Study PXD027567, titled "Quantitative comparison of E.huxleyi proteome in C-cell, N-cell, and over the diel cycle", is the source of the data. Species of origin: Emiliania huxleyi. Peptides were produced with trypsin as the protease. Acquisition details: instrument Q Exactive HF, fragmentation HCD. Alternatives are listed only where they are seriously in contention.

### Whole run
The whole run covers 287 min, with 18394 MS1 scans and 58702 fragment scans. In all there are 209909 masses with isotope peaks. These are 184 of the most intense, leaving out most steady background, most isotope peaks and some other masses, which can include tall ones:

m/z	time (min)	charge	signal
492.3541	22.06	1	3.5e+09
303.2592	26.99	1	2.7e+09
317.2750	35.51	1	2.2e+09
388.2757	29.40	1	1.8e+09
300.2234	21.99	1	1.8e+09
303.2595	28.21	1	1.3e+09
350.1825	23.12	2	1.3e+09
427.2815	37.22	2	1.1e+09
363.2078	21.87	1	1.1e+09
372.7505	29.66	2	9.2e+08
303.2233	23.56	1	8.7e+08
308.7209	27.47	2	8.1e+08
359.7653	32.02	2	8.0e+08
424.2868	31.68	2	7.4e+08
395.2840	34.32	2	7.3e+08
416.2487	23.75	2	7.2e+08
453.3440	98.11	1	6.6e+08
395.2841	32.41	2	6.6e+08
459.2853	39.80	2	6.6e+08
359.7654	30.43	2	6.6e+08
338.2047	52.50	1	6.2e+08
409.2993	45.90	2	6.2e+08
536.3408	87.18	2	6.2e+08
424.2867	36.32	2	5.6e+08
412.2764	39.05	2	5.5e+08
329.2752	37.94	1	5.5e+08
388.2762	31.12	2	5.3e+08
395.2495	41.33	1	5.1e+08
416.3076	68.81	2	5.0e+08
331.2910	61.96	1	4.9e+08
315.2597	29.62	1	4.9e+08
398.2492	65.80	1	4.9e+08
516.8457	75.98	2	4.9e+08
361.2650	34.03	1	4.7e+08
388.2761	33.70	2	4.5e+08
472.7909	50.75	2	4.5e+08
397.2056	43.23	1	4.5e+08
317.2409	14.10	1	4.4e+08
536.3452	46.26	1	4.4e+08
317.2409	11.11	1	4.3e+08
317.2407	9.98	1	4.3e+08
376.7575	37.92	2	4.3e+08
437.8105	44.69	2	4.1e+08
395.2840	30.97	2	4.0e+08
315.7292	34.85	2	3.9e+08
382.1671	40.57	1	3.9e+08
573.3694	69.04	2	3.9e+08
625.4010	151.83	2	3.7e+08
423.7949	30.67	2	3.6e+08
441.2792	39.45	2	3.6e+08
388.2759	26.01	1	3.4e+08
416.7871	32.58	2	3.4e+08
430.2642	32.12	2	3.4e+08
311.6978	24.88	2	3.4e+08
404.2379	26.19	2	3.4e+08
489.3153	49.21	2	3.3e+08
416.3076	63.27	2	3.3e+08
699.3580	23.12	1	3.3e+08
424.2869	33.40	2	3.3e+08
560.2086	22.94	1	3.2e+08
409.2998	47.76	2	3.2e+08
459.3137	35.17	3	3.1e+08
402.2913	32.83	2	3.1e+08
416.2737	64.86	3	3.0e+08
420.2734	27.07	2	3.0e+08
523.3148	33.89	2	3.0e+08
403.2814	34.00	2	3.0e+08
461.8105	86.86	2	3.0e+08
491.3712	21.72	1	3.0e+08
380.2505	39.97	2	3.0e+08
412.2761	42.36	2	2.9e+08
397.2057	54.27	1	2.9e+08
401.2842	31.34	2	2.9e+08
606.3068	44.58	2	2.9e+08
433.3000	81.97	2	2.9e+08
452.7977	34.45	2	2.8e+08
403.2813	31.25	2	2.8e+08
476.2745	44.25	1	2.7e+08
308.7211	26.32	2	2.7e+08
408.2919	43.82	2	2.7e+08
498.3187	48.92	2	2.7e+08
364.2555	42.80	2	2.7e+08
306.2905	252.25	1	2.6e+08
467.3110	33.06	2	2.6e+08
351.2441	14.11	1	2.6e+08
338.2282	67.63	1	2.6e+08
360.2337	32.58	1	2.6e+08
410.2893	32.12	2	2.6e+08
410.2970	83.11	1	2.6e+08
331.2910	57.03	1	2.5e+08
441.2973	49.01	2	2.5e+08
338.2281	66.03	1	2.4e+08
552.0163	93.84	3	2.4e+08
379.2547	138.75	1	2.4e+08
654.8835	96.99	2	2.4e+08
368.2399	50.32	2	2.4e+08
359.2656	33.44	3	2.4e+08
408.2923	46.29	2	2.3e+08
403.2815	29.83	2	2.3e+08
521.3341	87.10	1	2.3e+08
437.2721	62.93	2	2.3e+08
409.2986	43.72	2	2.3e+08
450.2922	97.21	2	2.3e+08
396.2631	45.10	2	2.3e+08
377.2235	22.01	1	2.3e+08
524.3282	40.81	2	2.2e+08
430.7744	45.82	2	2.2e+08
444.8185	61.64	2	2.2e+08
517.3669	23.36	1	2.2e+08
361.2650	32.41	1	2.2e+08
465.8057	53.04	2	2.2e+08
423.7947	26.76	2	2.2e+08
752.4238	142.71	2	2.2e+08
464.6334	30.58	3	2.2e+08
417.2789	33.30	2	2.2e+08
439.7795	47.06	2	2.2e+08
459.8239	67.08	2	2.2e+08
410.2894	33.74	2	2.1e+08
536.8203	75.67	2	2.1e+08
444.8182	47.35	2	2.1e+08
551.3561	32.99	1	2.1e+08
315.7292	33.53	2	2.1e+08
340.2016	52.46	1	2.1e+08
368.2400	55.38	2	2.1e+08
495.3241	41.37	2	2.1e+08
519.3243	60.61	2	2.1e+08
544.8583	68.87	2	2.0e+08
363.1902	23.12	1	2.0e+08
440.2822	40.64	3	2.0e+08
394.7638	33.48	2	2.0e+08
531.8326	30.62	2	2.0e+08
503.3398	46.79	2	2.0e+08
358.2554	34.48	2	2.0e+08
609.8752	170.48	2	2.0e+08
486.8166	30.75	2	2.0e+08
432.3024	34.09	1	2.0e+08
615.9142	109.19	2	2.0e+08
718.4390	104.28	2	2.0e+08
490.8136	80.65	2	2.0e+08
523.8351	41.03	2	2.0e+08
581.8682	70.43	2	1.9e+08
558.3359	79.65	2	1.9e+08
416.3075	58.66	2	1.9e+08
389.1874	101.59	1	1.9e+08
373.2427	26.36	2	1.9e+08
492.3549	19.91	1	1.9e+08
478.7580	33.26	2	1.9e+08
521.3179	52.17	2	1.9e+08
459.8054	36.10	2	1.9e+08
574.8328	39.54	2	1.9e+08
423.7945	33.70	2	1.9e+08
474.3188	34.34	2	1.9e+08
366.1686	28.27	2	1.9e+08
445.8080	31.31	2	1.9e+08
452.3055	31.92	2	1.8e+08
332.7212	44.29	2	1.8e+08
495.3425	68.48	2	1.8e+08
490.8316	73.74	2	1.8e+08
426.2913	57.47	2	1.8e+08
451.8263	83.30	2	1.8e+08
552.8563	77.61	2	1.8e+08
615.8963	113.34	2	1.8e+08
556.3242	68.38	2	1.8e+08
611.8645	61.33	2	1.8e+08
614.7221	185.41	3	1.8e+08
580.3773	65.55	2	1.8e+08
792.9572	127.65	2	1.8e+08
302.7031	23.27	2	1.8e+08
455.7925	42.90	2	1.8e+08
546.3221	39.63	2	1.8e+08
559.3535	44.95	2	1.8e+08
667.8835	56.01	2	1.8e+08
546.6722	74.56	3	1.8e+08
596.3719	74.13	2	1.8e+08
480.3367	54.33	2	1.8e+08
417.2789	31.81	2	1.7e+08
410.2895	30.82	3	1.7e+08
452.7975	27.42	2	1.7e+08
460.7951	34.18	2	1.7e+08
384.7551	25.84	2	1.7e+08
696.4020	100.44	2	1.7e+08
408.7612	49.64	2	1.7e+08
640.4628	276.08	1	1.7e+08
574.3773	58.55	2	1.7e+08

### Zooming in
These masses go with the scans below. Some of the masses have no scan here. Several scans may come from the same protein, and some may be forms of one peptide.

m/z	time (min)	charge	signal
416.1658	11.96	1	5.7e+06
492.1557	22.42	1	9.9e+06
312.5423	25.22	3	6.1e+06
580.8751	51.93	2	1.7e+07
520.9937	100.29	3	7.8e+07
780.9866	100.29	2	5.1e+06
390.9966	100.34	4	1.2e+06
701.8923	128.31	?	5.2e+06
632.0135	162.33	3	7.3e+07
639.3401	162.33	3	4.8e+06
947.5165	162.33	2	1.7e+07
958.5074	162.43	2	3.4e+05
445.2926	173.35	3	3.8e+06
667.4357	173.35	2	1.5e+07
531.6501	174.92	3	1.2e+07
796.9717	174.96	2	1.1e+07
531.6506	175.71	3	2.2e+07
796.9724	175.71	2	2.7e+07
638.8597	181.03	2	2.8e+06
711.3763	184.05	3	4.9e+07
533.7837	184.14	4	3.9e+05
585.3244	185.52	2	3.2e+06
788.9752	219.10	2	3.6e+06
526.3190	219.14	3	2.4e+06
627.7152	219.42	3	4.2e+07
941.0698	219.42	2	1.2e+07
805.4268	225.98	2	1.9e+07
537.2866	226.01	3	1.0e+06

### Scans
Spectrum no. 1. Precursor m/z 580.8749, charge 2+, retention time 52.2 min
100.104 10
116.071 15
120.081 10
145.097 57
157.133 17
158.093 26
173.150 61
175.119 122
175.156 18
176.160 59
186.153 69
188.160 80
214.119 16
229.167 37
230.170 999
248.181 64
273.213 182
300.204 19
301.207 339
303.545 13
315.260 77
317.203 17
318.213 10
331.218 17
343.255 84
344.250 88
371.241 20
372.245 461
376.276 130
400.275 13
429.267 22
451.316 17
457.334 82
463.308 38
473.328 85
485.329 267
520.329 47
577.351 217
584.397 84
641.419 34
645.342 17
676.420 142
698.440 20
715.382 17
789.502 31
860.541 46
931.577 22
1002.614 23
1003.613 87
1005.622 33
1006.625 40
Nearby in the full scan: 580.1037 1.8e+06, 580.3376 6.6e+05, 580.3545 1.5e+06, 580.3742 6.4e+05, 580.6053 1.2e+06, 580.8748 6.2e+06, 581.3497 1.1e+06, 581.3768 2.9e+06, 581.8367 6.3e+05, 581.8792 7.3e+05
Interpreted peaks: 214.119 -> internal-VGG, 230.170 -> tag ion, 273.213 -> a1, 301.207 -> b1, 344.250 -> a2, 372.245 -> b2, 376.276 -> y1, 457.334 -> a3, 463.308 -> y2, 485.329 -> b3, 520.329 -> y3, 577.351 -> y4, 584.397 -> b4, 641.419 -> b5, 676.420 -> y5, 698.440 -> b6, 789.502 -> y6, 860.541 -> y7
Call: [TMT6plex]-AAIVGGSK[TMT6plex]
Posterior probability: 99%

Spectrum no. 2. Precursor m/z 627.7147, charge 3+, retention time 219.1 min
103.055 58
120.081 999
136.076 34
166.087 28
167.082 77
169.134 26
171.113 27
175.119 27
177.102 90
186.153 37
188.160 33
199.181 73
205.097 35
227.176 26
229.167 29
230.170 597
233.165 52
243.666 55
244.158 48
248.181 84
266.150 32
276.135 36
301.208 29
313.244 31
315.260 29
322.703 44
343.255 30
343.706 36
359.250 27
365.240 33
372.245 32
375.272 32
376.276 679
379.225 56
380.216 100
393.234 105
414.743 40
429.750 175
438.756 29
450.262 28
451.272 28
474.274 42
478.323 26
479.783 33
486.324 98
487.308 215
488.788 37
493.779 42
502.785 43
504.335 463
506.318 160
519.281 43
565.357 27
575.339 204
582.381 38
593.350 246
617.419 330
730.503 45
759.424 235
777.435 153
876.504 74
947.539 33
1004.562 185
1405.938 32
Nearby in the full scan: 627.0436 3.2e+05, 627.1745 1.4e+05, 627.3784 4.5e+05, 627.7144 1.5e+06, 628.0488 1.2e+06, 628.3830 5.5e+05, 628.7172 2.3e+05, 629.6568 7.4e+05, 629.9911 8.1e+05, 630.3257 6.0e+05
Interpreted peaks: 120.081 -> Imm-F, 136.076 -> Imm-Y, 171.113 -> internal-VA, 177.102 -> internal-GF-CO, 199.181 -> internal-LL-CO, 205.097 -> internal-GF, 227.176 -> internal-LL, 230.170 -> tag ion, 244.158 -> y2-NH3++, 276.135 -> internal-AGF, 359.250 -> y1-NH3, 365.240 -> a1, 376.276 -> y1, 393.234 -> b1, 478.323 -> a2, 486.324 -> y2-H2O, 487.308 -> y2-NH3, 504.335 -> y2, 506.318 -> b2, 565.357 -> a3, 575.339 -> b3-H2O, 593.350 -> b3, 617.419 -> y3, 730.503 -> y4, 759.424 -> b5-H2O, 777.435 -> b5, 876.504 -> b6, 947.539 -> b7, 1004.562 -> b8
Call: [TMT6plex]-YLSPSVAGFLLQK[TMT6plex]
Posterior probability: 99%

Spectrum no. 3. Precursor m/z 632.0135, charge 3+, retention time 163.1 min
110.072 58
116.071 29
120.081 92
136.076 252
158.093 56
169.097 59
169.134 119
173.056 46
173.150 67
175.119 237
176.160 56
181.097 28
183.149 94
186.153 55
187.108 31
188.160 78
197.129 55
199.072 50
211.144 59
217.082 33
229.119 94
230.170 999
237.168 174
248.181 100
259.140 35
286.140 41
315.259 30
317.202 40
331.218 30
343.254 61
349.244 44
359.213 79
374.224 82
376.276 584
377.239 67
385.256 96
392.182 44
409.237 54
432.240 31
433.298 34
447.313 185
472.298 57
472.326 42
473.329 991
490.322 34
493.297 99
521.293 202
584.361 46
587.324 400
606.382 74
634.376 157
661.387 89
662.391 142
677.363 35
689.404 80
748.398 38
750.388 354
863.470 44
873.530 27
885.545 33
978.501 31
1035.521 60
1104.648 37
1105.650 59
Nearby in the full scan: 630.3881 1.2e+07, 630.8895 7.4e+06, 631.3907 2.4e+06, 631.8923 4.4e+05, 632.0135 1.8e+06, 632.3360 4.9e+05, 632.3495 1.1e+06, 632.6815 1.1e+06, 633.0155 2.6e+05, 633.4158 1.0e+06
Interpreted peaks: 136.076 -> Imm-Y, 169.097 -> internal-VS-H2O, 173.056 -> internal-DG, 187.108 -> internal-VS, 199.072 -> internal-SE-H2O, 217.082 -> internal-SE, 229.119 -> internal-LD, 230.170 -> tag ion, 237.168 -> y2++, 286.140 -> internal-LDG, 331.218 -> a1, 359.213 -> b1, 376.276 -> y1, 392.182 -> internal-LDY, 472.298 -> b2, 473.329 -> y2, 584.361 -> y3-H2O, 587.324 -> b3, 689.404 -> y4, 750.388 -> b4, 863.470 -> b5, 978.501 -> b6, 1035.521 -> b7
Call: [TMT6plex]-ELDYLDGAVSEPK[TMT6plex]
Posterior probability: 99%

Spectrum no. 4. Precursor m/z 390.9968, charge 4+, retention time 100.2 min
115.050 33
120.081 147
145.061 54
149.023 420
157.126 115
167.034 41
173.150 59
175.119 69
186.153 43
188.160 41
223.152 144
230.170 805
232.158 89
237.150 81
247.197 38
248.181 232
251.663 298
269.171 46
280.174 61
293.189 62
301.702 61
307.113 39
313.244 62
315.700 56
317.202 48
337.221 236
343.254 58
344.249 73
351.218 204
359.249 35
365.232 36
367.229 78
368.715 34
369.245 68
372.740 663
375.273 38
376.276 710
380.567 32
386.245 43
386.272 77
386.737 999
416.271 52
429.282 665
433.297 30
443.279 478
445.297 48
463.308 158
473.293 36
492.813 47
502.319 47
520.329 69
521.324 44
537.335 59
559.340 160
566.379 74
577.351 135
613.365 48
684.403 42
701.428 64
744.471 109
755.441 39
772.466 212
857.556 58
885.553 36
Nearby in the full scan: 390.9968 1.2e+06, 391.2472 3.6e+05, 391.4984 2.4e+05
Against scan 1, the neutral mass is about 400.22 Da heavier. The peaks in common include that scan's y1, y2, y3 and y4. Moved by the same mass: scan 1's b1 to 701.428 (b4 here), b2 to 772.466 (b5 here), b3 to 885.553 (b6 here).
Interpreted peaks: 115.050 -> internal-GG, 120.081 -> Imm-F, 145.061 -> internal-GS, 223.152 -> y2-H2O++, 230.170 -> tag ion, 232.158 -> y2++, 251.663 -> y3-H2O++, 280.174 -> y4-H2O++, 315.700 -> b3++, 351.218 -> b4++, 359.249 -> y1-NH3, 376.276 -> y1, 386.272 -> b1, 386.737 -> b5++, 443.279 -> b6++, 445.297 -> y2-H2O, 463.308 -> y2, 492.813 -> b7++, 502.319 -> y3-H2O, 520.329 -> y3, 521.324 -> b8++, 559.340 -> y4-H2O, 577.351 -> y4, 613.365 -> b3-NH3, 684.403 -> b4-NH3, 701.428 -> b4, 744.471 -> a5, 755.441 -> b5-NH3, 772.466 -> b5, 857.556 -> a6, 885.553 -> b6
Call: [TMT6plex]-RPFAAIVGGSK[TMT6plex]
Posterior probability: 99%

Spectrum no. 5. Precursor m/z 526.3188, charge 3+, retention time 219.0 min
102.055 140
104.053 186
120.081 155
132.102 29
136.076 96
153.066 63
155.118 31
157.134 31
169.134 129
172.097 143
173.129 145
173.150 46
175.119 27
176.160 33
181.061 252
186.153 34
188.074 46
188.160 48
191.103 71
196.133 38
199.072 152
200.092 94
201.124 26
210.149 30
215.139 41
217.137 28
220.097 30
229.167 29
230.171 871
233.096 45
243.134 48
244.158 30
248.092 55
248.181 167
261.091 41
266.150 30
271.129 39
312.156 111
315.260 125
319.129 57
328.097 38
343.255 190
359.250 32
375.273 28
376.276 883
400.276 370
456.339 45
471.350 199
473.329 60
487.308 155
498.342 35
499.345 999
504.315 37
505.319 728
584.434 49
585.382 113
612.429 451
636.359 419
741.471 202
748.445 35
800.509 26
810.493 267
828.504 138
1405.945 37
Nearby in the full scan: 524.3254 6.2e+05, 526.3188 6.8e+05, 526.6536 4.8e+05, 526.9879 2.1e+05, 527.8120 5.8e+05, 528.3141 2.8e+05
Interpreted peaks: 102.055 -> Imm-E, 104.053 -> Imm-M, 173.129 -> internal-SL-CO, 201.124 -> internal-SL, 215.139 -> internal-IE-CO, 230.171 -> tag ion, 233.096 -> internal-ME-CO, 243.134 -> internal-IE, 244.158 -> y2-H2O++, 261.091 -> internal-ME, 315.260 -> a1, 343.255 -> b1, 359.250 -> y1-NH3, 376.276 -> y1, 400.276 -> b2, 471.350 -> a3, 487.308 -> y2-H2O, 499.345 -> b3, 505.319 -> y2, 584.434 -> a4, 612.429 -> b4, 636.359 -> y3, 741.471 -> b5, 800.509 -> a6, 810.493 -> b6-H2O, 828.504 -> b6
Call: [TMT6plex]-IGVIESLMEK[TMT6plex]
Posterior probability: 99%

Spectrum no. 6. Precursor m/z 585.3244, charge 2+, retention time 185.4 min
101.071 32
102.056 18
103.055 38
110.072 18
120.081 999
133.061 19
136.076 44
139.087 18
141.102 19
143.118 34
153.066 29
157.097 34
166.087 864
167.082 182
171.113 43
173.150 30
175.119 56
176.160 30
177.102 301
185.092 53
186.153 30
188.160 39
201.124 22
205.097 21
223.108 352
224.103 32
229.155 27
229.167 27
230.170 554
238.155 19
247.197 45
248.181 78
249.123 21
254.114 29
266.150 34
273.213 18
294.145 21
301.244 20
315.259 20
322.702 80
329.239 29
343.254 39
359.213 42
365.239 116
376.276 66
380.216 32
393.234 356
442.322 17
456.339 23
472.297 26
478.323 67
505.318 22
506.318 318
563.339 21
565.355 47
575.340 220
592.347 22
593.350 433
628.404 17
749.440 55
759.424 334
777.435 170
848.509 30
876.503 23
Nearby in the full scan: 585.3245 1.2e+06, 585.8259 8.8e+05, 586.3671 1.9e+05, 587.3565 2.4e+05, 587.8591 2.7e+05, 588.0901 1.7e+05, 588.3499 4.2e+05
Compared with scan 2, the neutral mass is about 711.49 Da lighter. Shared peaks include scan 2's b1, b2, b3, b5 and b6.
Interpreted peaks: 120.081 -> Imm-F, 136.076 -> Imm-Y, 143.118 -> internal-VA-CO, 157.097 -> internal-SP-CO, 166.087 -> y1, 167.082 -> internal-SP-H2O, 171.113 -> internal-VA, 185.092 -> internal-SP, 201.124 -> internal-LS, 205.097 -> y2-H2O, 223.108 -> y2, 230.170 -> tag ion, 294.145 -> y3, 365.239 -> a1, 393.234 -> b1, 478.323 -> a2, 506.318 -> b2, 565.355 -> a3, 575.340 -> b3-H2O, 593.350 -> b3, 749.440 -> a5, 759.424 -> b5-H2O, 777.435 -> b5, 848.509 -> a6, 876.503 -> b6
Call: [TMT6plex]-YLSPSVAGF
Posterior probability: 99%

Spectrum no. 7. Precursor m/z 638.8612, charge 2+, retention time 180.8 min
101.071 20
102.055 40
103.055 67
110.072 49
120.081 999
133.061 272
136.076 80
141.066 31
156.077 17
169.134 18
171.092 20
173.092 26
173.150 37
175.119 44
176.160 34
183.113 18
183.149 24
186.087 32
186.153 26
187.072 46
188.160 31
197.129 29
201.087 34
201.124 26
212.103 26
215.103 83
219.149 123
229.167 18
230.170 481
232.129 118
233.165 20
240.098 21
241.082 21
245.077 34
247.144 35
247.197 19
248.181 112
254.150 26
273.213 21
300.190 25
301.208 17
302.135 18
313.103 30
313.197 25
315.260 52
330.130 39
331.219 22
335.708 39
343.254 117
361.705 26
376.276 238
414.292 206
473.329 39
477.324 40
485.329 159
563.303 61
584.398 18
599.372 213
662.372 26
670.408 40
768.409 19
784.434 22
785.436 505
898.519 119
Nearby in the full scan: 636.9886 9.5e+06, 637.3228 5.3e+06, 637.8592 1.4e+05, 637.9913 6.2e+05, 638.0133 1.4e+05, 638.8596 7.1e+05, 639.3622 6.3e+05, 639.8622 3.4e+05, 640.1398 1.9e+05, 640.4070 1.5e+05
Interpreted peaks: 120.081 -> Imm-F, 133.061 -> y1, 186.087 -> internal-AN, 187.072 -> internal-AD, 215.103 -> y2-NH3, 219.149 -> internal-FV-CO, 230.170 -> tag ion, 232.129 -> y2, 247.144 -> internal-FV, 315.260 -> a1, 343.254 -> b1, 414.292 -> b2, 485.329 -> b3, 599.372 -> b4, 670.408 -> b5, 768.409 -> b6-NH3, 785.436 -> b6, 898.519 -> b7
Call: [TMT6plex]-LAANADLFVN
Posterior probability: 99%

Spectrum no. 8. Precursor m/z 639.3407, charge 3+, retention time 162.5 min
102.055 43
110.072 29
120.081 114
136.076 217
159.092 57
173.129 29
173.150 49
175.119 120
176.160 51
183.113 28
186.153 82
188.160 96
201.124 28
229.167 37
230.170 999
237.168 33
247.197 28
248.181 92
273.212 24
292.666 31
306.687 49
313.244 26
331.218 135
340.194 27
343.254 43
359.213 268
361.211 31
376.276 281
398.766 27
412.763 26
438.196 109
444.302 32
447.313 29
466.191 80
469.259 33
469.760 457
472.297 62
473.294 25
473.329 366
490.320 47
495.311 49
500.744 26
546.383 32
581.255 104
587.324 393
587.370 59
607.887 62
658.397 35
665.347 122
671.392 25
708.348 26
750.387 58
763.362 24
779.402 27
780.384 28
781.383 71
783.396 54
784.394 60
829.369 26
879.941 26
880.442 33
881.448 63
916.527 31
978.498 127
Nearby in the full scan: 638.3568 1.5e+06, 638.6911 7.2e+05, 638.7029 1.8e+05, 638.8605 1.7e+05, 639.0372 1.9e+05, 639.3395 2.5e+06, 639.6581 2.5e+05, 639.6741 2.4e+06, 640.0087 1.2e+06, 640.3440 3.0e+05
Relative to scan 3, the neutral mass is about 21.98 Da heavier. Recurring here: scan 3's b1, b2, b3, b4, y1, y2 and y2++.
Interpreted peaks: 102.055 -> Imm-E, 136.076 -> Imm-Y, 230.170 -> tag ion, 237.168 -> y2++, 331.218 -> a1, 359.213 -> b1, 376.276 -> y1, 444.302 -> a2, 472.297 -> b2, 473.329 -> y2, 587.324 -> b3, 665.347 -> y10++, 671.392 -> y4-H2O, 750.387 -> b4, 779.402 -> y12++, 916.527 -> y7
Call: [TMT6plex]-ELDYLDGAVSEPK[TMT6plex] plus a sodium ion in place of a proton (+21.982 Da), site not determined
Posterior probability: 90%

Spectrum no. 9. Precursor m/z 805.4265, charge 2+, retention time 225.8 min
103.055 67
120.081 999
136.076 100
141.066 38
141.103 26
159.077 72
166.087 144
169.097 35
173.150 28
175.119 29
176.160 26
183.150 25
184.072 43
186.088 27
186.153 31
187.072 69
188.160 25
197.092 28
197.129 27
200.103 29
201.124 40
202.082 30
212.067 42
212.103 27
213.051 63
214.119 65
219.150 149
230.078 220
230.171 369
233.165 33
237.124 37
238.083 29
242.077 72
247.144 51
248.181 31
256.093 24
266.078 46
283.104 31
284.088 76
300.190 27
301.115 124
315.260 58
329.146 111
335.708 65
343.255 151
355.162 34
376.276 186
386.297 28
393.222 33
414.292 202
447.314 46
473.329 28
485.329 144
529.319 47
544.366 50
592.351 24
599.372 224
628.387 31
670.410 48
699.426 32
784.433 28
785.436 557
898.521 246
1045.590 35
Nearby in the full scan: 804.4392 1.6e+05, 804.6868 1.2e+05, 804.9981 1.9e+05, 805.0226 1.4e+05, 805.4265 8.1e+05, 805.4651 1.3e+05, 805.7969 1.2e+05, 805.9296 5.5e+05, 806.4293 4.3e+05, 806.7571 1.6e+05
Compared with scan 7, the neutral mass is about 333.13 Da heavier. Shared peaks include scan 7's b1, b2, b3, b4, b5, b6 and b7.
Interpreted peaks: 120.081 -> Imm-F, 159.077 -> internal-AD-CO, 166.087 -> y1, 186.088 -> internal-AN, 187.072 -> internal-AD, 202.082 -> internal-ND-CO, 214.119 -> internal-VN, 219.150 -> internal-FV-CO, 230.078 -> internal-ND, 230.171 -> tag ion, 237.124 -> y2, 247.144 -> internal-FV, 301.115 -> internal-NAD, 315.260 -> a1, 329.146 -> internal-VND, 343.255 -> b1, 386.297 -> a2, 414.292 -> b2, 485.329 -> b3, 599.372 -> b4, 670.410 -> b5, 785.436 -> b6, 898.521 -> b7, 1045.590 -> b8
Call: [TMT6plex]-LAANADLFVNDAF
Posterior probability: 99%

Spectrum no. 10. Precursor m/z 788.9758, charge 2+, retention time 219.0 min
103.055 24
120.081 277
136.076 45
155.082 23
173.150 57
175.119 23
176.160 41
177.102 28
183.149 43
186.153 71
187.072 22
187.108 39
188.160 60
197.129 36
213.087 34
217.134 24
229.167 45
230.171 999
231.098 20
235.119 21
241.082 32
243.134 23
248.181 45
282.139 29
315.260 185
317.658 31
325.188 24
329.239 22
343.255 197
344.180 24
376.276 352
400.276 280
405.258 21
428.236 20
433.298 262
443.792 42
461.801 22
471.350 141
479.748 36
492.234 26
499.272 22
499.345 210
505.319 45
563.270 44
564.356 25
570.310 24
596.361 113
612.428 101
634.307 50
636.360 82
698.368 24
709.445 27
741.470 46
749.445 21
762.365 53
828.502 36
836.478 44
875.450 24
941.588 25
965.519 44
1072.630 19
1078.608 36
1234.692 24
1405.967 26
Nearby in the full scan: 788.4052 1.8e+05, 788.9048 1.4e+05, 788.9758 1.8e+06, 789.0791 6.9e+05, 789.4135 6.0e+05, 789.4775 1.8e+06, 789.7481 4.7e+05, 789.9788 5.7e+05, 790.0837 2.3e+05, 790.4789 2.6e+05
The same neutral mass as scan 5, at another charge and at about the same time. Recurring here: scan 5's b2, b3, b4, b5, b6, y1, y2 and y3.
Interpreted peaks: 230.171 -> tag ion, 315.260 -> a1, 343.255 -> b1, 376.276 -> y1, 400.276 -> b2, 471.350 -> a3, 499.345 -> b3, 505.319 -> y2, 612.428 -> b4, 636.360 -> y3, 741.470 -> b5, 749.445 -> y4, 828.502 -> b6, 836.478 -> y5, 941.588 -> b7, 965.519 -> y6, 1072.630 -> b8, 1078.608 -> y7, 1234.692 -> y9
Call: [TMT6plex]-IGVIESLMEK[TMT6plex]
Posterior probability: 99%
Probable co-eluting peptide: [TMT6plex]-M[Oxidation]DAAQLTEEGFFAIYGK[TMT6plex], 3+, precursor 789.08. Ions: 433.298 -> y2, 492.234 -> b2, 563.270 -> b3, 596.361 -> y3, 634.307 -> b4, 709.445 -> y4, 762.365 -> b5, 875.450 -> b6

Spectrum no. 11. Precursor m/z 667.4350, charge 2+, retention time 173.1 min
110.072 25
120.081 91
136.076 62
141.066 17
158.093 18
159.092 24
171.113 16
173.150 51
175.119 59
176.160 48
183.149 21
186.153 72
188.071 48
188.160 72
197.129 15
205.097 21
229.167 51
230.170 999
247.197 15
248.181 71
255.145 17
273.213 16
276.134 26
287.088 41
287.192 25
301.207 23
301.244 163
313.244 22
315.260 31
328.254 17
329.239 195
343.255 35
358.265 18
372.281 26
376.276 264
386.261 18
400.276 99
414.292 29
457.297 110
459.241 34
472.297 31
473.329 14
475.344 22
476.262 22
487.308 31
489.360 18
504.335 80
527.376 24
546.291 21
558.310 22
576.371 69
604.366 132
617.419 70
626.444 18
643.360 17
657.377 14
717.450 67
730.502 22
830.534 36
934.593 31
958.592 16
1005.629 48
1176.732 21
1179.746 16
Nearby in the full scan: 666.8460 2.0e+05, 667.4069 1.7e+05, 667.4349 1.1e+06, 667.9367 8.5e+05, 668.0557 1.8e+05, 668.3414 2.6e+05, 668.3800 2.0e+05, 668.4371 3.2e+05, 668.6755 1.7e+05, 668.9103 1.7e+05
Compared with scan 2, this peptide measures about 547.27 Da lighter. Recurring here: scan 2's y1, y2, y3 and y4. Moved by the same mass: scan 2's b6 to 329.239 (b1 here), b7 to 400.276 (b2 here), b8 to 457.297 (b3 here).
Interpreted peaks: 120.081 -> Imm-F, 230.170 -> tag ion, 276.134 -> internal-AGF, 301.244 -> a1, 329.239 -> b1, 358.265 -> y1-H2O, 372.281 -> a2, 376.276 -> y1, 400.276 -> b2, 457.297 -> b3, 487.308 -> y2-NH3, 504.335 -> y2, 576.371 -> a4, 604.366 -> b4, 617.419 -> y3, 717.450 -> b5, 730.502 -> y4, 830.534 -> b6, 934.593 -> y6, 958.592 -> b7, 1005.629 -> y7
Call: [TMT6plex]-VAGFLLQK[TMT6plex]
Posterior probability: 99%

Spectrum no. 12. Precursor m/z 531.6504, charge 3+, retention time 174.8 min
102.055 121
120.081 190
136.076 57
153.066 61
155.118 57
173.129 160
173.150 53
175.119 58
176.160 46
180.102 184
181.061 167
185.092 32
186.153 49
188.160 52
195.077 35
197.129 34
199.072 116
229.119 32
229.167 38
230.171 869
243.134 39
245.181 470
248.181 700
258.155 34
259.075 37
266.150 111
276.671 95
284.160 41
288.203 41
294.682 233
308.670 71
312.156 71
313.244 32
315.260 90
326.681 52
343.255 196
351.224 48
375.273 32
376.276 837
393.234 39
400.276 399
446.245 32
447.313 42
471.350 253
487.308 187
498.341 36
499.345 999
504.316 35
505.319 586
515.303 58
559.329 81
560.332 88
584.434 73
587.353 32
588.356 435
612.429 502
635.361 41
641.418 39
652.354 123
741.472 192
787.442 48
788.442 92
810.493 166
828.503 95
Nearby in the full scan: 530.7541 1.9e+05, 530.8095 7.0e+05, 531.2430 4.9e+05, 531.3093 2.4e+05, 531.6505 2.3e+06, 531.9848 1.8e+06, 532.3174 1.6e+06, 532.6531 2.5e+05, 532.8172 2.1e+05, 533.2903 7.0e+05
Compared with scan 10, the neutral mass is about 15.99 Da heavier. Recurring here: scan 10's b1, b2, b3, b4, b5, b6, y1 and y2. Moved by the same mass: scan 10's y3 to 652.354.
Interpreted peaks: 102.055 -> Imm-E, 230.171 -> tag ion, 243.134 -> internal-IE, 294.682 -> y3-CH4SO++, 315.260 -> a1, 326.681 -> y3++, 343.255 -> b1, 376.276 -> y1, 400.276 -> b2, 471.350 -> a3, 487.308 -> y2-H2O, 499.345 -> b3, 505.319 -> y2, 584.434 -> a4, 588.356 -> y3-CH4SO, 612.429 -> b4, 652.354 -> y3, 741.472 -> b5, 810.493 -> b6-H2O, 828.503 -> b6
Call: [TMT6plex]-IGVIESLM[Oxidation]EK[TMT6plex]
Posterior probability: 99%

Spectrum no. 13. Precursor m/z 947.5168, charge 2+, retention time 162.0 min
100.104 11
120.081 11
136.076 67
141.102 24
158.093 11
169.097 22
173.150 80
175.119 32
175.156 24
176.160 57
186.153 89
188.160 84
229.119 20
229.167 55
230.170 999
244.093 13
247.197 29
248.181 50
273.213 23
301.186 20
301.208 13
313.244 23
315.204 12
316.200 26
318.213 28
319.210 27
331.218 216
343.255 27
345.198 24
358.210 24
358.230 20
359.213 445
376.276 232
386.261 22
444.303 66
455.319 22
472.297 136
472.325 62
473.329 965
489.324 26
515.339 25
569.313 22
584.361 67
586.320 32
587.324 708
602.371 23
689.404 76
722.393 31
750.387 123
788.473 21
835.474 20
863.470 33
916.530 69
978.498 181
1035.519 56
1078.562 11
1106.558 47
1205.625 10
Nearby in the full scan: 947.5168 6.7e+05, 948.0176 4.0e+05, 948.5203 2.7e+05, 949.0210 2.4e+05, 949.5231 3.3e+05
Same neutral mass as scan 3, in a different charge state. Shared peaks include scan 3's b3, b4, b5, b6, b7, y1, y2 and y4.
Interpreted peaks: 136.076 -> Imm-Y, 229.119 -> internal-LD, 230.170 -> tag ion, 244.093 -> internal-DGA, 331.218 -> a1, 359.213 -> b1, 376.276 -> y1, 444.303 -> a2, 455.319 -> y2-H2O, 472.297 -> b2, 473.329 -> y2, 569.313 -> b3-H2O, 584.361 -> y3-H2O, 587.324 -> b3, 602.371 -> y3, 689.404 -> y4, 722.393 -> a4, 750.387 -> b4, 788.473 -> y5, 835.474 -> a5, 863.470 -> b5, 916.530 -> y7, 978.498 -> b6, 1035.519 -> b7, 1078.562 -> a8, 1106.558 -> b8, 1205.625 -> b9
Call: [TMT6plex]-ELDYLDGAVSEPK[TMT6plex]
Posterior probability: 99%

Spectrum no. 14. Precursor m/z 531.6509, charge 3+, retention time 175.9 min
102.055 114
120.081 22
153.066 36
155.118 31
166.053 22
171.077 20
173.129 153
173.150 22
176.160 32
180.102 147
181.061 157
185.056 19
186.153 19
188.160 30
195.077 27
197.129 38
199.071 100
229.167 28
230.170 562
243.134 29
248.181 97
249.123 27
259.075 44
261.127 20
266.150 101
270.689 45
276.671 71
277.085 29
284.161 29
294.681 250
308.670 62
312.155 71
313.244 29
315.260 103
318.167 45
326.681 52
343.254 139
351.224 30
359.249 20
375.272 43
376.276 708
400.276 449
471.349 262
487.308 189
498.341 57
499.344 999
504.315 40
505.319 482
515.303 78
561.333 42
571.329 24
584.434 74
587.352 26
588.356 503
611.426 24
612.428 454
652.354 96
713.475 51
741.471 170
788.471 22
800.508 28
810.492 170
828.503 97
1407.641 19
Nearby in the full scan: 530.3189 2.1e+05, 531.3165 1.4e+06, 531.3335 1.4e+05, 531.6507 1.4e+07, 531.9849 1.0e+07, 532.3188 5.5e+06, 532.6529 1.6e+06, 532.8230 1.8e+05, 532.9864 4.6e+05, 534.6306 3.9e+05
Same precursor as scan 12. Recurring here: that scan's b3, b4, b5, b6, y1, y2, y3 and y3++.
Interpreted peaks: 102.055 -> Imm-E, 230.170 -> tag ion, 243.134 -> internal-IE, 259.075 -> internal-M[Oxidation]E-H2O, 261.127 -> internal-LM[Oxidation], 277.085 -> internal-M[Oxidation]E, 294.681 -> y3-CH4SO++, 315.260 -> a1, 318.167 -> y3-NH3++, 326.681 -> y3++, 343.254 -> b1, 359.249 -> y1-NH3, 376.276 -> y1, 400.276 -> b2, 471.349 -> a3, 487.308 -> y2-H2O, 499.344 -> b3, 505.319 -> y2, 584.434 -> a4, 588.356 -> y3-CH4SO, 612.428 -> b4, 652.354 -> y3, 713.475 -> a5, 741.471 -> b5, 788.471 -> y5-CH4SO, 800.508 -> a6, 810.492 -> b6-H2O, 828.503 -> b6
Call: [TMT6plex]-IGVIESLM[Oxidation]EK[TMT6plex]
Posterior probability: 99%

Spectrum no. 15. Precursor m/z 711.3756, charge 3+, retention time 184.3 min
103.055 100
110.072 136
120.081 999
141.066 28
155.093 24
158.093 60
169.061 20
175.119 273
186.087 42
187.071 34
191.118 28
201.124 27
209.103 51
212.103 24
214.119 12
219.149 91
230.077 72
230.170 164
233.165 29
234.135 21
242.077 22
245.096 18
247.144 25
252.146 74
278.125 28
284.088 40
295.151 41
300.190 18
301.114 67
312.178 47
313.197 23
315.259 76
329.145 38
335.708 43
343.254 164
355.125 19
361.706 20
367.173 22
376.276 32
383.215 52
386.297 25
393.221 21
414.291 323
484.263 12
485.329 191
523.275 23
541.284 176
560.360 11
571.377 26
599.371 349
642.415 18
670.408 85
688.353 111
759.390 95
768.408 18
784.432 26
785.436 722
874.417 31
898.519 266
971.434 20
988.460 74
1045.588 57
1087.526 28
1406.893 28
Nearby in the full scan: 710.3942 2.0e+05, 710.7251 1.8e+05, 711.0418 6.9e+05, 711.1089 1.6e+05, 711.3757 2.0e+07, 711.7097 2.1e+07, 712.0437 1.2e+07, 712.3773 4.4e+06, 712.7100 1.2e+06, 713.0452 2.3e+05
Against scan 9, this peptide measures about 522.27 Da heavier. Shared peaks include that scan's b1, b2, b3, b4, b5, b6, b7 and b8. Shifted by that mass: scan 9's y1 to 688.353 (y6 here), y2 to 759.390 (y7 here).
Interpreted peaks: 110.072 -> Imm-H, 120.081 -> Imm-F, 158.093 -> y1-NH3, 175.119 -> y1, 186.087 -> internal-AN, 187.071 -> internal-AD, 209.103 -> internal-AH, 214.119 -> internal-VN, 219.149 -> internal-FV-CO, 230.077 -> internal-ND, 230.170 -> tag ion, 247.144 -> internal-FV, 295.151 -> y2-NH3, 301.114 -> internal-NAD, 312.178 -> y2, 315.259 -> a1, 329.145 -> internal-VND, 343.254 -> b1, 367.173 -> internal-GTAH, 383.215 -> y3, 386.297 -> a2, 414.291 -> b2, 484.263 -> y4, 485.329 -> b3, 523.275 -> y5-H2O, 541.284 -> y5, 571.377 -> a4, 599.371 -> b4, 642.415 -> a5, 670.408 -> b5, 688.353 -> y6, 759.390 -> y7, 768.408 -> b6-NH3, 785.436 -> b6, 874.417 -> y8, 898.519 -> b7, 971.434 -> y9-NH3, 988.460 -> y9, 1045.588 -> b8, 1087.526 -> y10
Call: [TMT6plex]-LAANADLFVNDAFGTAHR
Posterior probability: 99%

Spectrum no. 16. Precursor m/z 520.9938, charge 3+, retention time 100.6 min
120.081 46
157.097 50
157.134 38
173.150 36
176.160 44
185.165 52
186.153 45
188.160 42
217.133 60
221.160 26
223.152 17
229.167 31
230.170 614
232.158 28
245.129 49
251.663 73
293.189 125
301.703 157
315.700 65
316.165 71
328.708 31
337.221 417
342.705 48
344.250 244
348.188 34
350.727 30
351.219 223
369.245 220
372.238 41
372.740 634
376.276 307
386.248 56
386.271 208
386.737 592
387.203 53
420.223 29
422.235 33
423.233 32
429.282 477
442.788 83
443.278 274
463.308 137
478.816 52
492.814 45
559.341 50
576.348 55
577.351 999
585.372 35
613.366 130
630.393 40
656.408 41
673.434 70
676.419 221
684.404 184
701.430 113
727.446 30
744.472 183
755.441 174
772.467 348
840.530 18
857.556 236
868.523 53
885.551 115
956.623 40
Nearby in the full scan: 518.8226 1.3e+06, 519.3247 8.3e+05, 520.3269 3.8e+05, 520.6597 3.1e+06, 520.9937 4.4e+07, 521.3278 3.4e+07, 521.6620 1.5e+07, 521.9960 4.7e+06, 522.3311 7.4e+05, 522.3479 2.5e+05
The same neutral mass as scan 4, at another charge and at about the same time. Shared peaks include that scan's b5++, b6, b6++, b7++, y1, y2, y2++ and y4.
Interpreted peaks: 120.081 -> Imm-F, 157.097 -> internal-VG, 217.133 -> internal-PF-CO, 223.152 -> y2-H2O++, 230.170 -> tag ion, 232.158 -> y2++, 245.129 -> internal-PF, 251.663 -> y3-H2O++, 315.700 -> b3++, 316.165 -> internal-PFA, 342.705 -> b4-NH3++, 351.219 -> b4++, 376.276 -> y1, 386.248 -> y6-H2O++, 386.271 -> b1, 386.737 -> b5++, 387.203 -> internal-PFAA, 443.278 -> b6++, 463.308 -> y2, 492.814 -> b7++, 559.341 -> y4-H2O, 577.351 -> y4, 613.366 -> b3-NH3, 630.393 -> b3, 673.434 -> a4, 676.419 -> y5, 684.404 -> b4-NH3, 701.430 -> b4, 744.472 -> a5, 755.441 -> b5-NH3, 772.467 -> b5, 857.556 -> a6, 868.523 -> b6-NH3, 885.551 -> b6
Call: [TMT6plex]-RPFAAIVGGSK[TMT6plex]
Posterior probability: 99%

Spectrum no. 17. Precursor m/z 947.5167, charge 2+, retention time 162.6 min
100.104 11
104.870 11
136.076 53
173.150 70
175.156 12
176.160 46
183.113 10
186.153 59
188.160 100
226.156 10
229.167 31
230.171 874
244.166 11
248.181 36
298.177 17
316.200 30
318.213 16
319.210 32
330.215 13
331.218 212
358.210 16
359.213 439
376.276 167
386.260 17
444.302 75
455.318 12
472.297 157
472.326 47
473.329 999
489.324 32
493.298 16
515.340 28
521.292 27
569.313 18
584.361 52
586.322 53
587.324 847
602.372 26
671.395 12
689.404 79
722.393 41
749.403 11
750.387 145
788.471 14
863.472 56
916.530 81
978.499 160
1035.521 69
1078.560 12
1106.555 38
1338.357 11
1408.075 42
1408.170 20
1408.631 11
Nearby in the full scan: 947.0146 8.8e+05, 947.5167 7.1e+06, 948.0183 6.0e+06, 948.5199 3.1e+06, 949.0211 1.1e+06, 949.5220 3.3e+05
The same neutral mass as scan 3, at another charge. Recurring here: scan 3's b3, b4, b5, b6, b7, y1, y2 and y4.
Interpreted peaks: 136.076 -> Imm-Y, 230.171 -> tag ion, 331.218 -> a1, 359.213 -> b1, 376.276 -> y1, 444.302 -> a2, 455.318 -> y2-H2O, 472.297 -> b2, 473.329 -> y2, 569.313 -> b3-H2O, 584.361 -> y3-H2O, 587.324 -> b3, 602.372 -> y3, 671.395 -> y4-H2O, 689.404 -> y4, 722.393 -> a4, 750.387 -> b4, 788.471 -> y5, 863.472 -> b5, 916.530 -> y7, 978.499 -> b6, 1035.521 -> b7, 1078.560 -> a8, 1106.555 -> b8
Call: [TMT6plex]-ELDYLDGAVSEPK[TMT6plex]
Posterior probability: 99%

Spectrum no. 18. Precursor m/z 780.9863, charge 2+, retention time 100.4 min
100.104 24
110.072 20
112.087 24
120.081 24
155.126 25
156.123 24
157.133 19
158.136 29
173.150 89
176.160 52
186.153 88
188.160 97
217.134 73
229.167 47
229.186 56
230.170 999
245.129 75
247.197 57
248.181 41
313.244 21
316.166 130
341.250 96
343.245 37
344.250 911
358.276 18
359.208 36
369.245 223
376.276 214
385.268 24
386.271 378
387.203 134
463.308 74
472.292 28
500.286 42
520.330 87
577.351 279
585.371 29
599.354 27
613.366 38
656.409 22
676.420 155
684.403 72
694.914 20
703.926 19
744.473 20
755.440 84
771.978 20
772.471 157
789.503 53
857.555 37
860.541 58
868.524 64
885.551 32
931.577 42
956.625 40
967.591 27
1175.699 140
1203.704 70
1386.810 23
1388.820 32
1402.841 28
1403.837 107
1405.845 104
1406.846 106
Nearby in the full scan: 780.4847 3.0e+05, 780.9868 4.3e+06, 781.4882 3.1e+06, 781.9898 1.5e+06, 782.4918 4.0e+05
The same neutral mass as scan 4, at another charge and at about the same time. Shared peaks include scan 4's b1, b5, b6, y1, y2, y3 and y4.
Interpreted peaks: 112.087 -> Imm-R-NH3, 120.081 -> Imm-F, 230.170 -> tag ion, 316.166 -> internal-PFA, 358.276 -> a1, 376.276 -> y1, 386.271 -> b1, 387.203 -> internal-PFAA, 463.308 -> y2, 500.286 -> internal-PFAAI, 520.330 -> y3, 577.351 -> y4, 599.354 -> internal-PFAAIV, 613.366 -> b3-NH3, 676.420 -> y5, 684.403 -> b4-NH3, 744.473 -> a5, 755.440 -> b5-NH3, 771.978 -> parent-H2O++, 772.471 -> b5, 789.503 -> y6, 857.555 -> a6, 860.541 -> y7, 868.524 -> b6-NH3, 885.551 -> b6, 931.577 -> y8, 967.591 -> b7-NH3, 1175.699 -> y10
Call: [TMT6plex]-RPFAAIVGGSK[TMT6plex]
Posterior probability: 99%

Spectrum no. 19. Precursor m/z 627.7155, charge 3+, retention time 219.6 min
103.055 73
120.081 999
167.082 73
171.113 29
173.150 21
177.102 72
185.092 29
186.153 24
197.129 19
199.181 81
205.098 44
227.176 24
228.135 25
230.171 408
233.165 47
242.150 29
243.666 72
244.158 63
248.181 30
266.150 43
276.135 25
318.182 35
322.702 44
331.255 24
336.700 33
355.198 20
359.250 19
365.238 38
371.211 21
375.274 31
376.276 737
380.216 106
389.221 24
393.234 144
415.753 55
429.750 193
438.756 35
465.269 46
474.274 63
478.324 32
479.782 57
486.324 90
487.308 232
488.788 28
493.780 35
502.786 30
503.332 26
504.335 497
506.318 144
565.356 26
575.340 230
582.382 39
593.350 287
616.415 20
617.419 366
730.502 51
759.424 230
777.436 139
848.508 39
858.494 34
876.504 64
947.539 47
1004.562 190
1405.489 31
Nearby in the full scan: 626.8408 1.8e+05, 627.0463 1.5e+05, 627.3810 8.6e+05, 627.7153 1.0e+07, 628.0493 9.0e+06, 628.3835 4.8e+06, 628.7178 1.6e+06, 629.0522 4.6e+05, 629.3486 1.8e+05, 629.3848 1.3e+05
The same precursor as scan 2. Recurring here: scan 2's b5, b6, b7, b8, y1, y2, y3 and y4.
Interpreted peaks: 120.081 -> Imm-F, 167.082 -> internal-SP-H2O, 171.113 -> internal-VA, 177.102 -> internal-GF-CO, 185.092 -> internal-SP, 199.181 -> internal-LL-CO, 205.098 -> internal-GF, 227.176 -> internal-LL, 228.135 -> internal-VAG, 230.171 -> tag ion, 242.150 -> internal-LQ, 244.158 -> y2-NH3++, 276.135 -> internal-AGF, 318.182 -> internal-GFL, 355.198 -> internal-PSVA, 359.250 -> y1-NH3, 365.238 -> a1, 376.276 -> y1, 389.221 -> internal-AGFL, 393.234 -> b1, 478.324 -> a2, 486.324 -> y2-H2O, 487.308 -> y2-NH3, 504.335 -> y2, 506.318 -> b2, 565.356 -> a3, 575.340 -> b3-H2O, 593.350 -> b3, 617.419 -> y3, 730.502 -> y4, 759.424 -> b5-H2O, 777.436 -> b5, 848.508 -> a6, 858.494 -> b6-H2O, 876.504 -> b6, 947.539 -> b7, 1004.562 -> b8
Call: [TMT6plex]-YLSPSVAGFLLQK[TMT6plex]
Posterior probability: 99%

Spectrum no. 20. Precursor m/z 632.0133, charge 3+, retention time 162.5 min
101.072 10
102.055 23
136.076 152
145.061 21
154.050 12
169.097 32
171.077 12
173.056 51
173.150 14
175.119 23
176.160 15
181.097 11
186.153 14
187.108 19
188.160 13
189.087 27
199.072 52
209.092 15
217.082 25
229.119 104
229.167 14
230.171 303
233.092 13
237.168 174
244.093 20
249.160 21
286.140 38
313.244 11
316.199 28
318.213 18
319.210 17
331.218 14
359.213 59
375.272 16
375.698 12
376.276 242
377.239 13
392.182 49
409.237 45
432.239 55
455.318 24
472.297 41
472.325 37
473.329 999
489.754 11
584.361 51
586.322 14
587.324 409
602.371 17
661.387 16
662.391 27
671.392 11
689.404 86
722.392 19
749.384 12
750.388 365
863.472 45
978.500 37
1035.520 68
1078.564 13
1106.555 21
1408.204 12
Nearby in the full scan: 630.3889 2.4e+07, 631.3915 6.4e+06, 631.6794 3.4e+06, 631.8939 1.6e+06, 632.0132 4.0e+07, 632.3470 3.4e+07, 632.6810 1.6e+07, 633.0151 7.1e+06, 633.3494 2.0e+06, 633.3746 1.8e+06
Same precursor as scan 3. Shared peaks include scan 3's b4, b5, b6, b7, y1, y2, y2++ and y4.
Interpreted peaks: 102.055 -> Imm-E, 136.076 -> Imm-Y, 145.061 -> internal-DG-CO, 169.097 -> internal-VS-H2O, 173.056 -> internal-DG, 187.108 -> internal-VS, 189.087 -> internal-SE-CO, 199.072 -> internal-SE-H2O, 217.082 -> internal-SE, 229.119 -> internal-LD, 230.171 -> tag ion, 237.168 -> y2++, 244.093 -> internal-DGA, 286.140 -> internal-LDG, 331.218 -> a1, 359.213 -> b1, 376.276 -> y1, 392.182 -> internal-LDY, 455.318 -> y2-H2O, 472.297 -> b2, 473.329 -> y2, 584.361 -> y3-H2O, 587.324 -> b3, 602.371 -> y3, 671.392 -> y4-H2O, 689.404 -> y4, 722.392 -> a4, 750.388 -> b4, 863.472 -> b5, 978.500 -> b6, 1035.520 -> b7, 1078.564 -> a8, 1106.555 -> b8
Call: [TMT6plex]-ELDYLDGAVSEPK[TMT6plex]
Posterior probability: 99%

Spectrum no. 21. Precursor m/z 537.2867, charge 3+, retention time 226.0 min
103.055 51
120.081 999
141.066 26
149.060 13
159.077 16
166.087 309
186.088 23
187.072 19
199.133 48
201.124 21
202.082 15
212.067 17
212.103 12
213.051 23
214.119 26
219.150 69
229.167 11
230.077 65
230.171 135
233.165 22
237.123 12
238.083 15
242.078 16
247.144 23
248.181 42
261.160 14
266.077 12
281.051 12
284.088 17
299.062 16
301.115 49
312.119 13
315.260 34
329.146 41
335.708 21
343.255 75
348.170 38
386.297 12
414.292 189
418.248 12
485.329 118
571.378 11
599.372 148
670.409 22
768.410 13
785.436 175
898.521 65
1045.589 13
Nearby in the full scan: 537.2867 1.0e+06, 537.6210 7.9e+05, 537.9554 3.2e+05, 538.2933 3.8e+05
Same neutral mass as scan 9, in a different charge state and at about the same time. Recurring here: scan 9's b3, b4, b5, b6, b7, b8, y1 and y2.
Interpreted peaks: 120.081 -> Imm-F, 159.077 -> internal-AD-CO, 166.087 -> y1, 186.088 -> internal-AN, 187.072 -> internal-AD, 202.082 -> internal-ND-CO, 214.119 -> internal-VN, 219.150 -> internal-FV-CO, 230.077 -> internal-ND, 230.171 -> tag ion, 233.165 -> internal-LF-CO, 237.123 -> y2, 247.144 -> internal-FV, 261.160 -> internal-LF, 301.115 -> internal-NAD, 315.260 -> a1, 329.146 -> internal-VND, 343.255 -> b1, 386.297 -> a2, 414.292 -> b2, 485.329 -> b3, 571.378 -> a4, 599.372 -> b4, 670.409 -> b5, 768.410 -> b6-NH3, 785.436 -> b6, 898.521 -> b7, 1045.589 -> b8
Call: [TMT6plex]-LAANADLFVNDAF
Posterior probability: 99%

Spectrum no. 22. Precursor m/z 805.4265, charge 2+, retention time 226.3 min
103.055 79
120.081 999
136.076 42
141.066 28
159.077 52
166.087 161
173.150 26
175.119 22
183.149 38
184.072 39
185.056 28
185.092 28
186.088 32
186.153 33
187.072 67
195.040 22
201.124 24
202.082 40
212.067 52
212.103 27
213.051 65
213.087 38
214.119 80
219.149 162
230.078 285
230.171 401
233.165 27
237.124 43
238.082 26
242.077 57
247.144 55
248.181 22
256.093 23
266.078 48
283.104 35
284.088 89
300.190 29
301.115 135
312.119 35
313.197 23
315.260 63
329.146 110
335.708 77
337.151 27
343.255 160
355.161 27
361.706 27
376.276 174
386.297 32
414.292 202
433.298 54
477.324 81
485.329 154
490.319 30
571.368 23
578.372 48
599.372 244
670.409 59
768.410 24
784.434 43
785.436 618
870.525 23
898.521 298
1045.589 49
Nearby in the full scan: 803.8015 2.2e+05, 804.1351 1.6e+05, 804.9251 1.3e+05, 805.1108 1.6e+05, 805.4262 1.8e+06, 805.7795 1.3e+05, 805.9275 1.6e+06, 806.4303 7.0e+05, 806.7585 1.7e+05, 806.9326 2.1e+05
Same precursor as scan 9. Recurring here: that scan's b3, b4, b5, b6, b7, b8, y1 and y2.
Interpreted peaks: 120.081 -> Imm-F, 159.077 -> internal-AD-CO, 166.087 -> y1, 186.088 -> internal-AN, 187.072 -> internal-AD, 202.082 -> internal-ND-CO, 214.119 -> internal-VN, 219.149 -> internal-FV-CO, 230.078 -> internal-ND, 230.171 -> tag ion, 237.124 -> y2, 247.144 -> internal-FV, 301.115 -> internal-NAD, 315.260 -> a1, 329.146 -> internal-VND, 343.255 -> b1, 386.297 -> a2, 414.292 -> b2, 485.329 -> b3, 599.372 -> b4, 670.409 -> b5, 768.410 -> b6-NH3, 785.436 -> b6, 870.525 -> a7, 898.521 -> b7, 1045.589 -> b8
Call: [TMT6plex]-LAANADLFVNDAF
Posterior probability: 99%

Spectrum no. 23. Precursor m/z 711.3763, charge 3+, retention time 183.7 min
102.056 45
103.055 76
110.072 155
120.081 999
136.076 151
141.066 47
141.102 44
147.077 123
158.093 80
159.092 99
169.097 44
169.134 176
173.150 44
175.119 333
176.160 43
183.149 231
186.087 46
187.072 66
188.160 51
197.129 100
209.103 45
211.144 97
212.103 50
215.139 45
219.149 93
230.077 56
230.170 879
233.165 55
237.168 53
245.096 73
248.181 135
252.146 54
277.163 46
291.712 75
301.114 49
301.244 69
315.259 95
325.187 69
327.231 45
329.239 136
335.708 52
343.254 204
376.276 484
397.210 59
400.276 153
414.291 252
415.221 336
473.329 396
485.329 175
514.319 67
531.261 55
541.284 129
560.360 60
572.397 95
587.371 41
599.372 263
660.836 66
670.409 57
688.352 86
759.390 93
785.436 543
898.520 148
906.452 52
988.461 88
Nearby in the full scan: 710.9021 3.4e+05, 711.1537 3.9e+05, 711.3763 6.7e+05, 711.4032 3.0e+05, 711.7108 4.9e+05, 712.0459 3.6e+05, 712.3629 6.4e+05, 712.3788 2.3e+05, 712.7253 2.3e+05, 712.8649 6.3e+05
Same precursor as scan 15. Shared peaks include scan 15's b5, b6, b7, y1, y5, y6, y7 and y9.
Interpreted peaks: 110.072 -> Imm-H, 120.081 -> Imm-F, 158.093 -> y1-NH3, 175.119 -> y1, 186.087 -> internal-AN, 187.072 -> internal-AD, 209.103 -> internal-AH, 230.077 -> internal-ND, 230.170 -> tag ion, 301.114 -> internal-NAD, 315.259 -> a1, 343.254 -> b1, 414.291 -> b2, 485.329 -> b3, 541.284 -> y5, 599.372 -> b4, 670.409 -> b5, 688.352 -> y6, 759.390 -> y7, 785.436 -> b6, 898.520 -> b7, 988.461 -> y9
Call: [TMT6plex]-LAANADLFVNDAFGTAHR
Posterior probability: 99%

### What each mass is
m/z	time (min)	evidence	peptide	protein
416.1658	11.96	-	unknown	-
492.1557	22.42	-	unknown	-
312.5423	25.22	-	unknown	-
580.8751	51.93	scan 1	[TMT6plex]-AAIVGGSK[TMT6plex]	Phosphoglycerate kinase (R1FZ52)
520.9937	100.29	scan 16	[TMT6plex]-RPFAAIVGGSK[TMT6plex]	Phosphoglycerate kinase (R1FZ52)
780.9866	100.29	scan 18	[TMT6plex]-RPFAAIVGGSK[TMT6plex]	Phosphoglycerate kinase (R1FZ52)
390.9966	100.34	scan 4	[TMT6plex]-RPFAAIVGGSK[TMT6plex]	Phosphoglycerate kinase (R1FZ52)
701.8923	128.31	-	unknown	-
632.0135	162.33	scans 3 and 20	[TMT6plex]-ELDYLDGAVSEPK[TMT6plex]	Phosphoglycerate kinase (R1FZ52)
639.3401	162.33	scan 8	[TMT6plex]-ELDYLDGAVSEPK[TMT6plex] with a sodium ion in place of a proton (+21.982 Da) (unlocalised)	Phosphoglycerate kinase (R1FZ52)
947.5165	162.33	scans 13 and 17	[TMT6plex]-ELDYLDGAVSEPK[TMT6plex]	Phosphoglycerate kinase (R1FZ52)
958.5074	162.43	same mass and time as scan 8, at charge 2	[TMT6plex]-ELDYLDGAVSEPK[TMT6plex] with a sodium ion in place of a proton (+21.982 Da) (unlocalised)	Phosphoglycerate kinase (R1FZ52)
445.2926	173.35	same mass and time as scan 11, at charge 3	[TMT6plex]-VAGFLLQK[TMT6plex]	Phosphoglycerate kinase (R1FZ52)
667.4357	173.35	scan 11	[TMT6plex]-VAGFLLQK[TMT6plex]	Phosphoglycerate kinase (R1FZ52)
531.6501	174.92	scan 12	[TMT6plex]-IGVIESLM[Oxidation]EK[TMT6plex]	Phosphoglycerate kinase (R1FZ52)
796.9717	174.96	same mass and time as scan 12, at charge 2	[TMT6plex]-IGVIESLM[Oxidation]EK[TMT6plex]	Phosphoglycerate kinase (R1FZ52)
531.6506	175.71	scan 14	[TMT6plex]-IGVIESLM[Oxidation]EK[TMT6plex]	Phosphoglycerate kinase (R1FZ52)
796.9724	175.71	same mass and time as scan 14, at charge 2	[TMT6plex]-IGVIESLM[Oxidation]EK[TMT6plex]	Phosphoglycerate kinase (R1FZ52)
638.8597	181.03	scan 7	[TMT6plex]-LAANADLFVN	Phosphoglycerate kinase (R1FZ52)
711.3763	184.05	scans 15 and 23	[TMT6plex]-LAANADLFVNDAFGTAHR	Phosphoglycerate kinase (R1FZ52)
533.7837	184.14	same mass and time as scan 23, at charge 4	[TMT6plex]-LAANADLFVNDAFGTAHR	Phosphoglycerate kinase (R1FZ52)
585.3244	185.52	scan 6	[TMT6plex]-YLSPSVAGF	Phosphoglycerate kinase (R1FZ52)
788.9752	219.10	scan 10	[TMT6plex]-IGVIESLMEK[TMT6plex]	Phosphoglycerate kinase (R1FZ52)
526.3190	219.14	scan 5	[TMT6plex]-IGVIESLMEK[TMT6plex]	Phosphoglycerate kinase (R1FZ52)
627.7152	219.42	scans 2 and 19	[TMT6plex]-YLSPSVAGFLLQK[TMT6plex]	Phosphoglycerate kinase (R1FZ52)
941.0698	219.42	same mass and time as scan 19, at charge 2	[TMT6plex]-YLSPSVAGFLLQK[TMT6plex]	Phosphoglycerate kinase (R1FZ52)
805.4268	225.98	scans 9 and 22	[TMT6plex]-LAANADLFVNDAF	Phosphoglycerate kinase (R1FZ52)
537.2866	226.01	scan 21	[TMT6plex]-LAANADLFVNDAF	Phosphoglycerate kinase (R1FZ52)

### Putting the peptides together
- Scans 1, 2, 3, 4, 5, 6, 7, 8, 9, 10, 11, 12, 13, 14, 15, 16, 17, 18, 19, 20, 21, 22 and 23: 10 peptides of Phosphoglycerate kinase (PGK_1, R1FZ52). These scans cover residues 173-190, 201-237 and 242-251 of its 269 residues.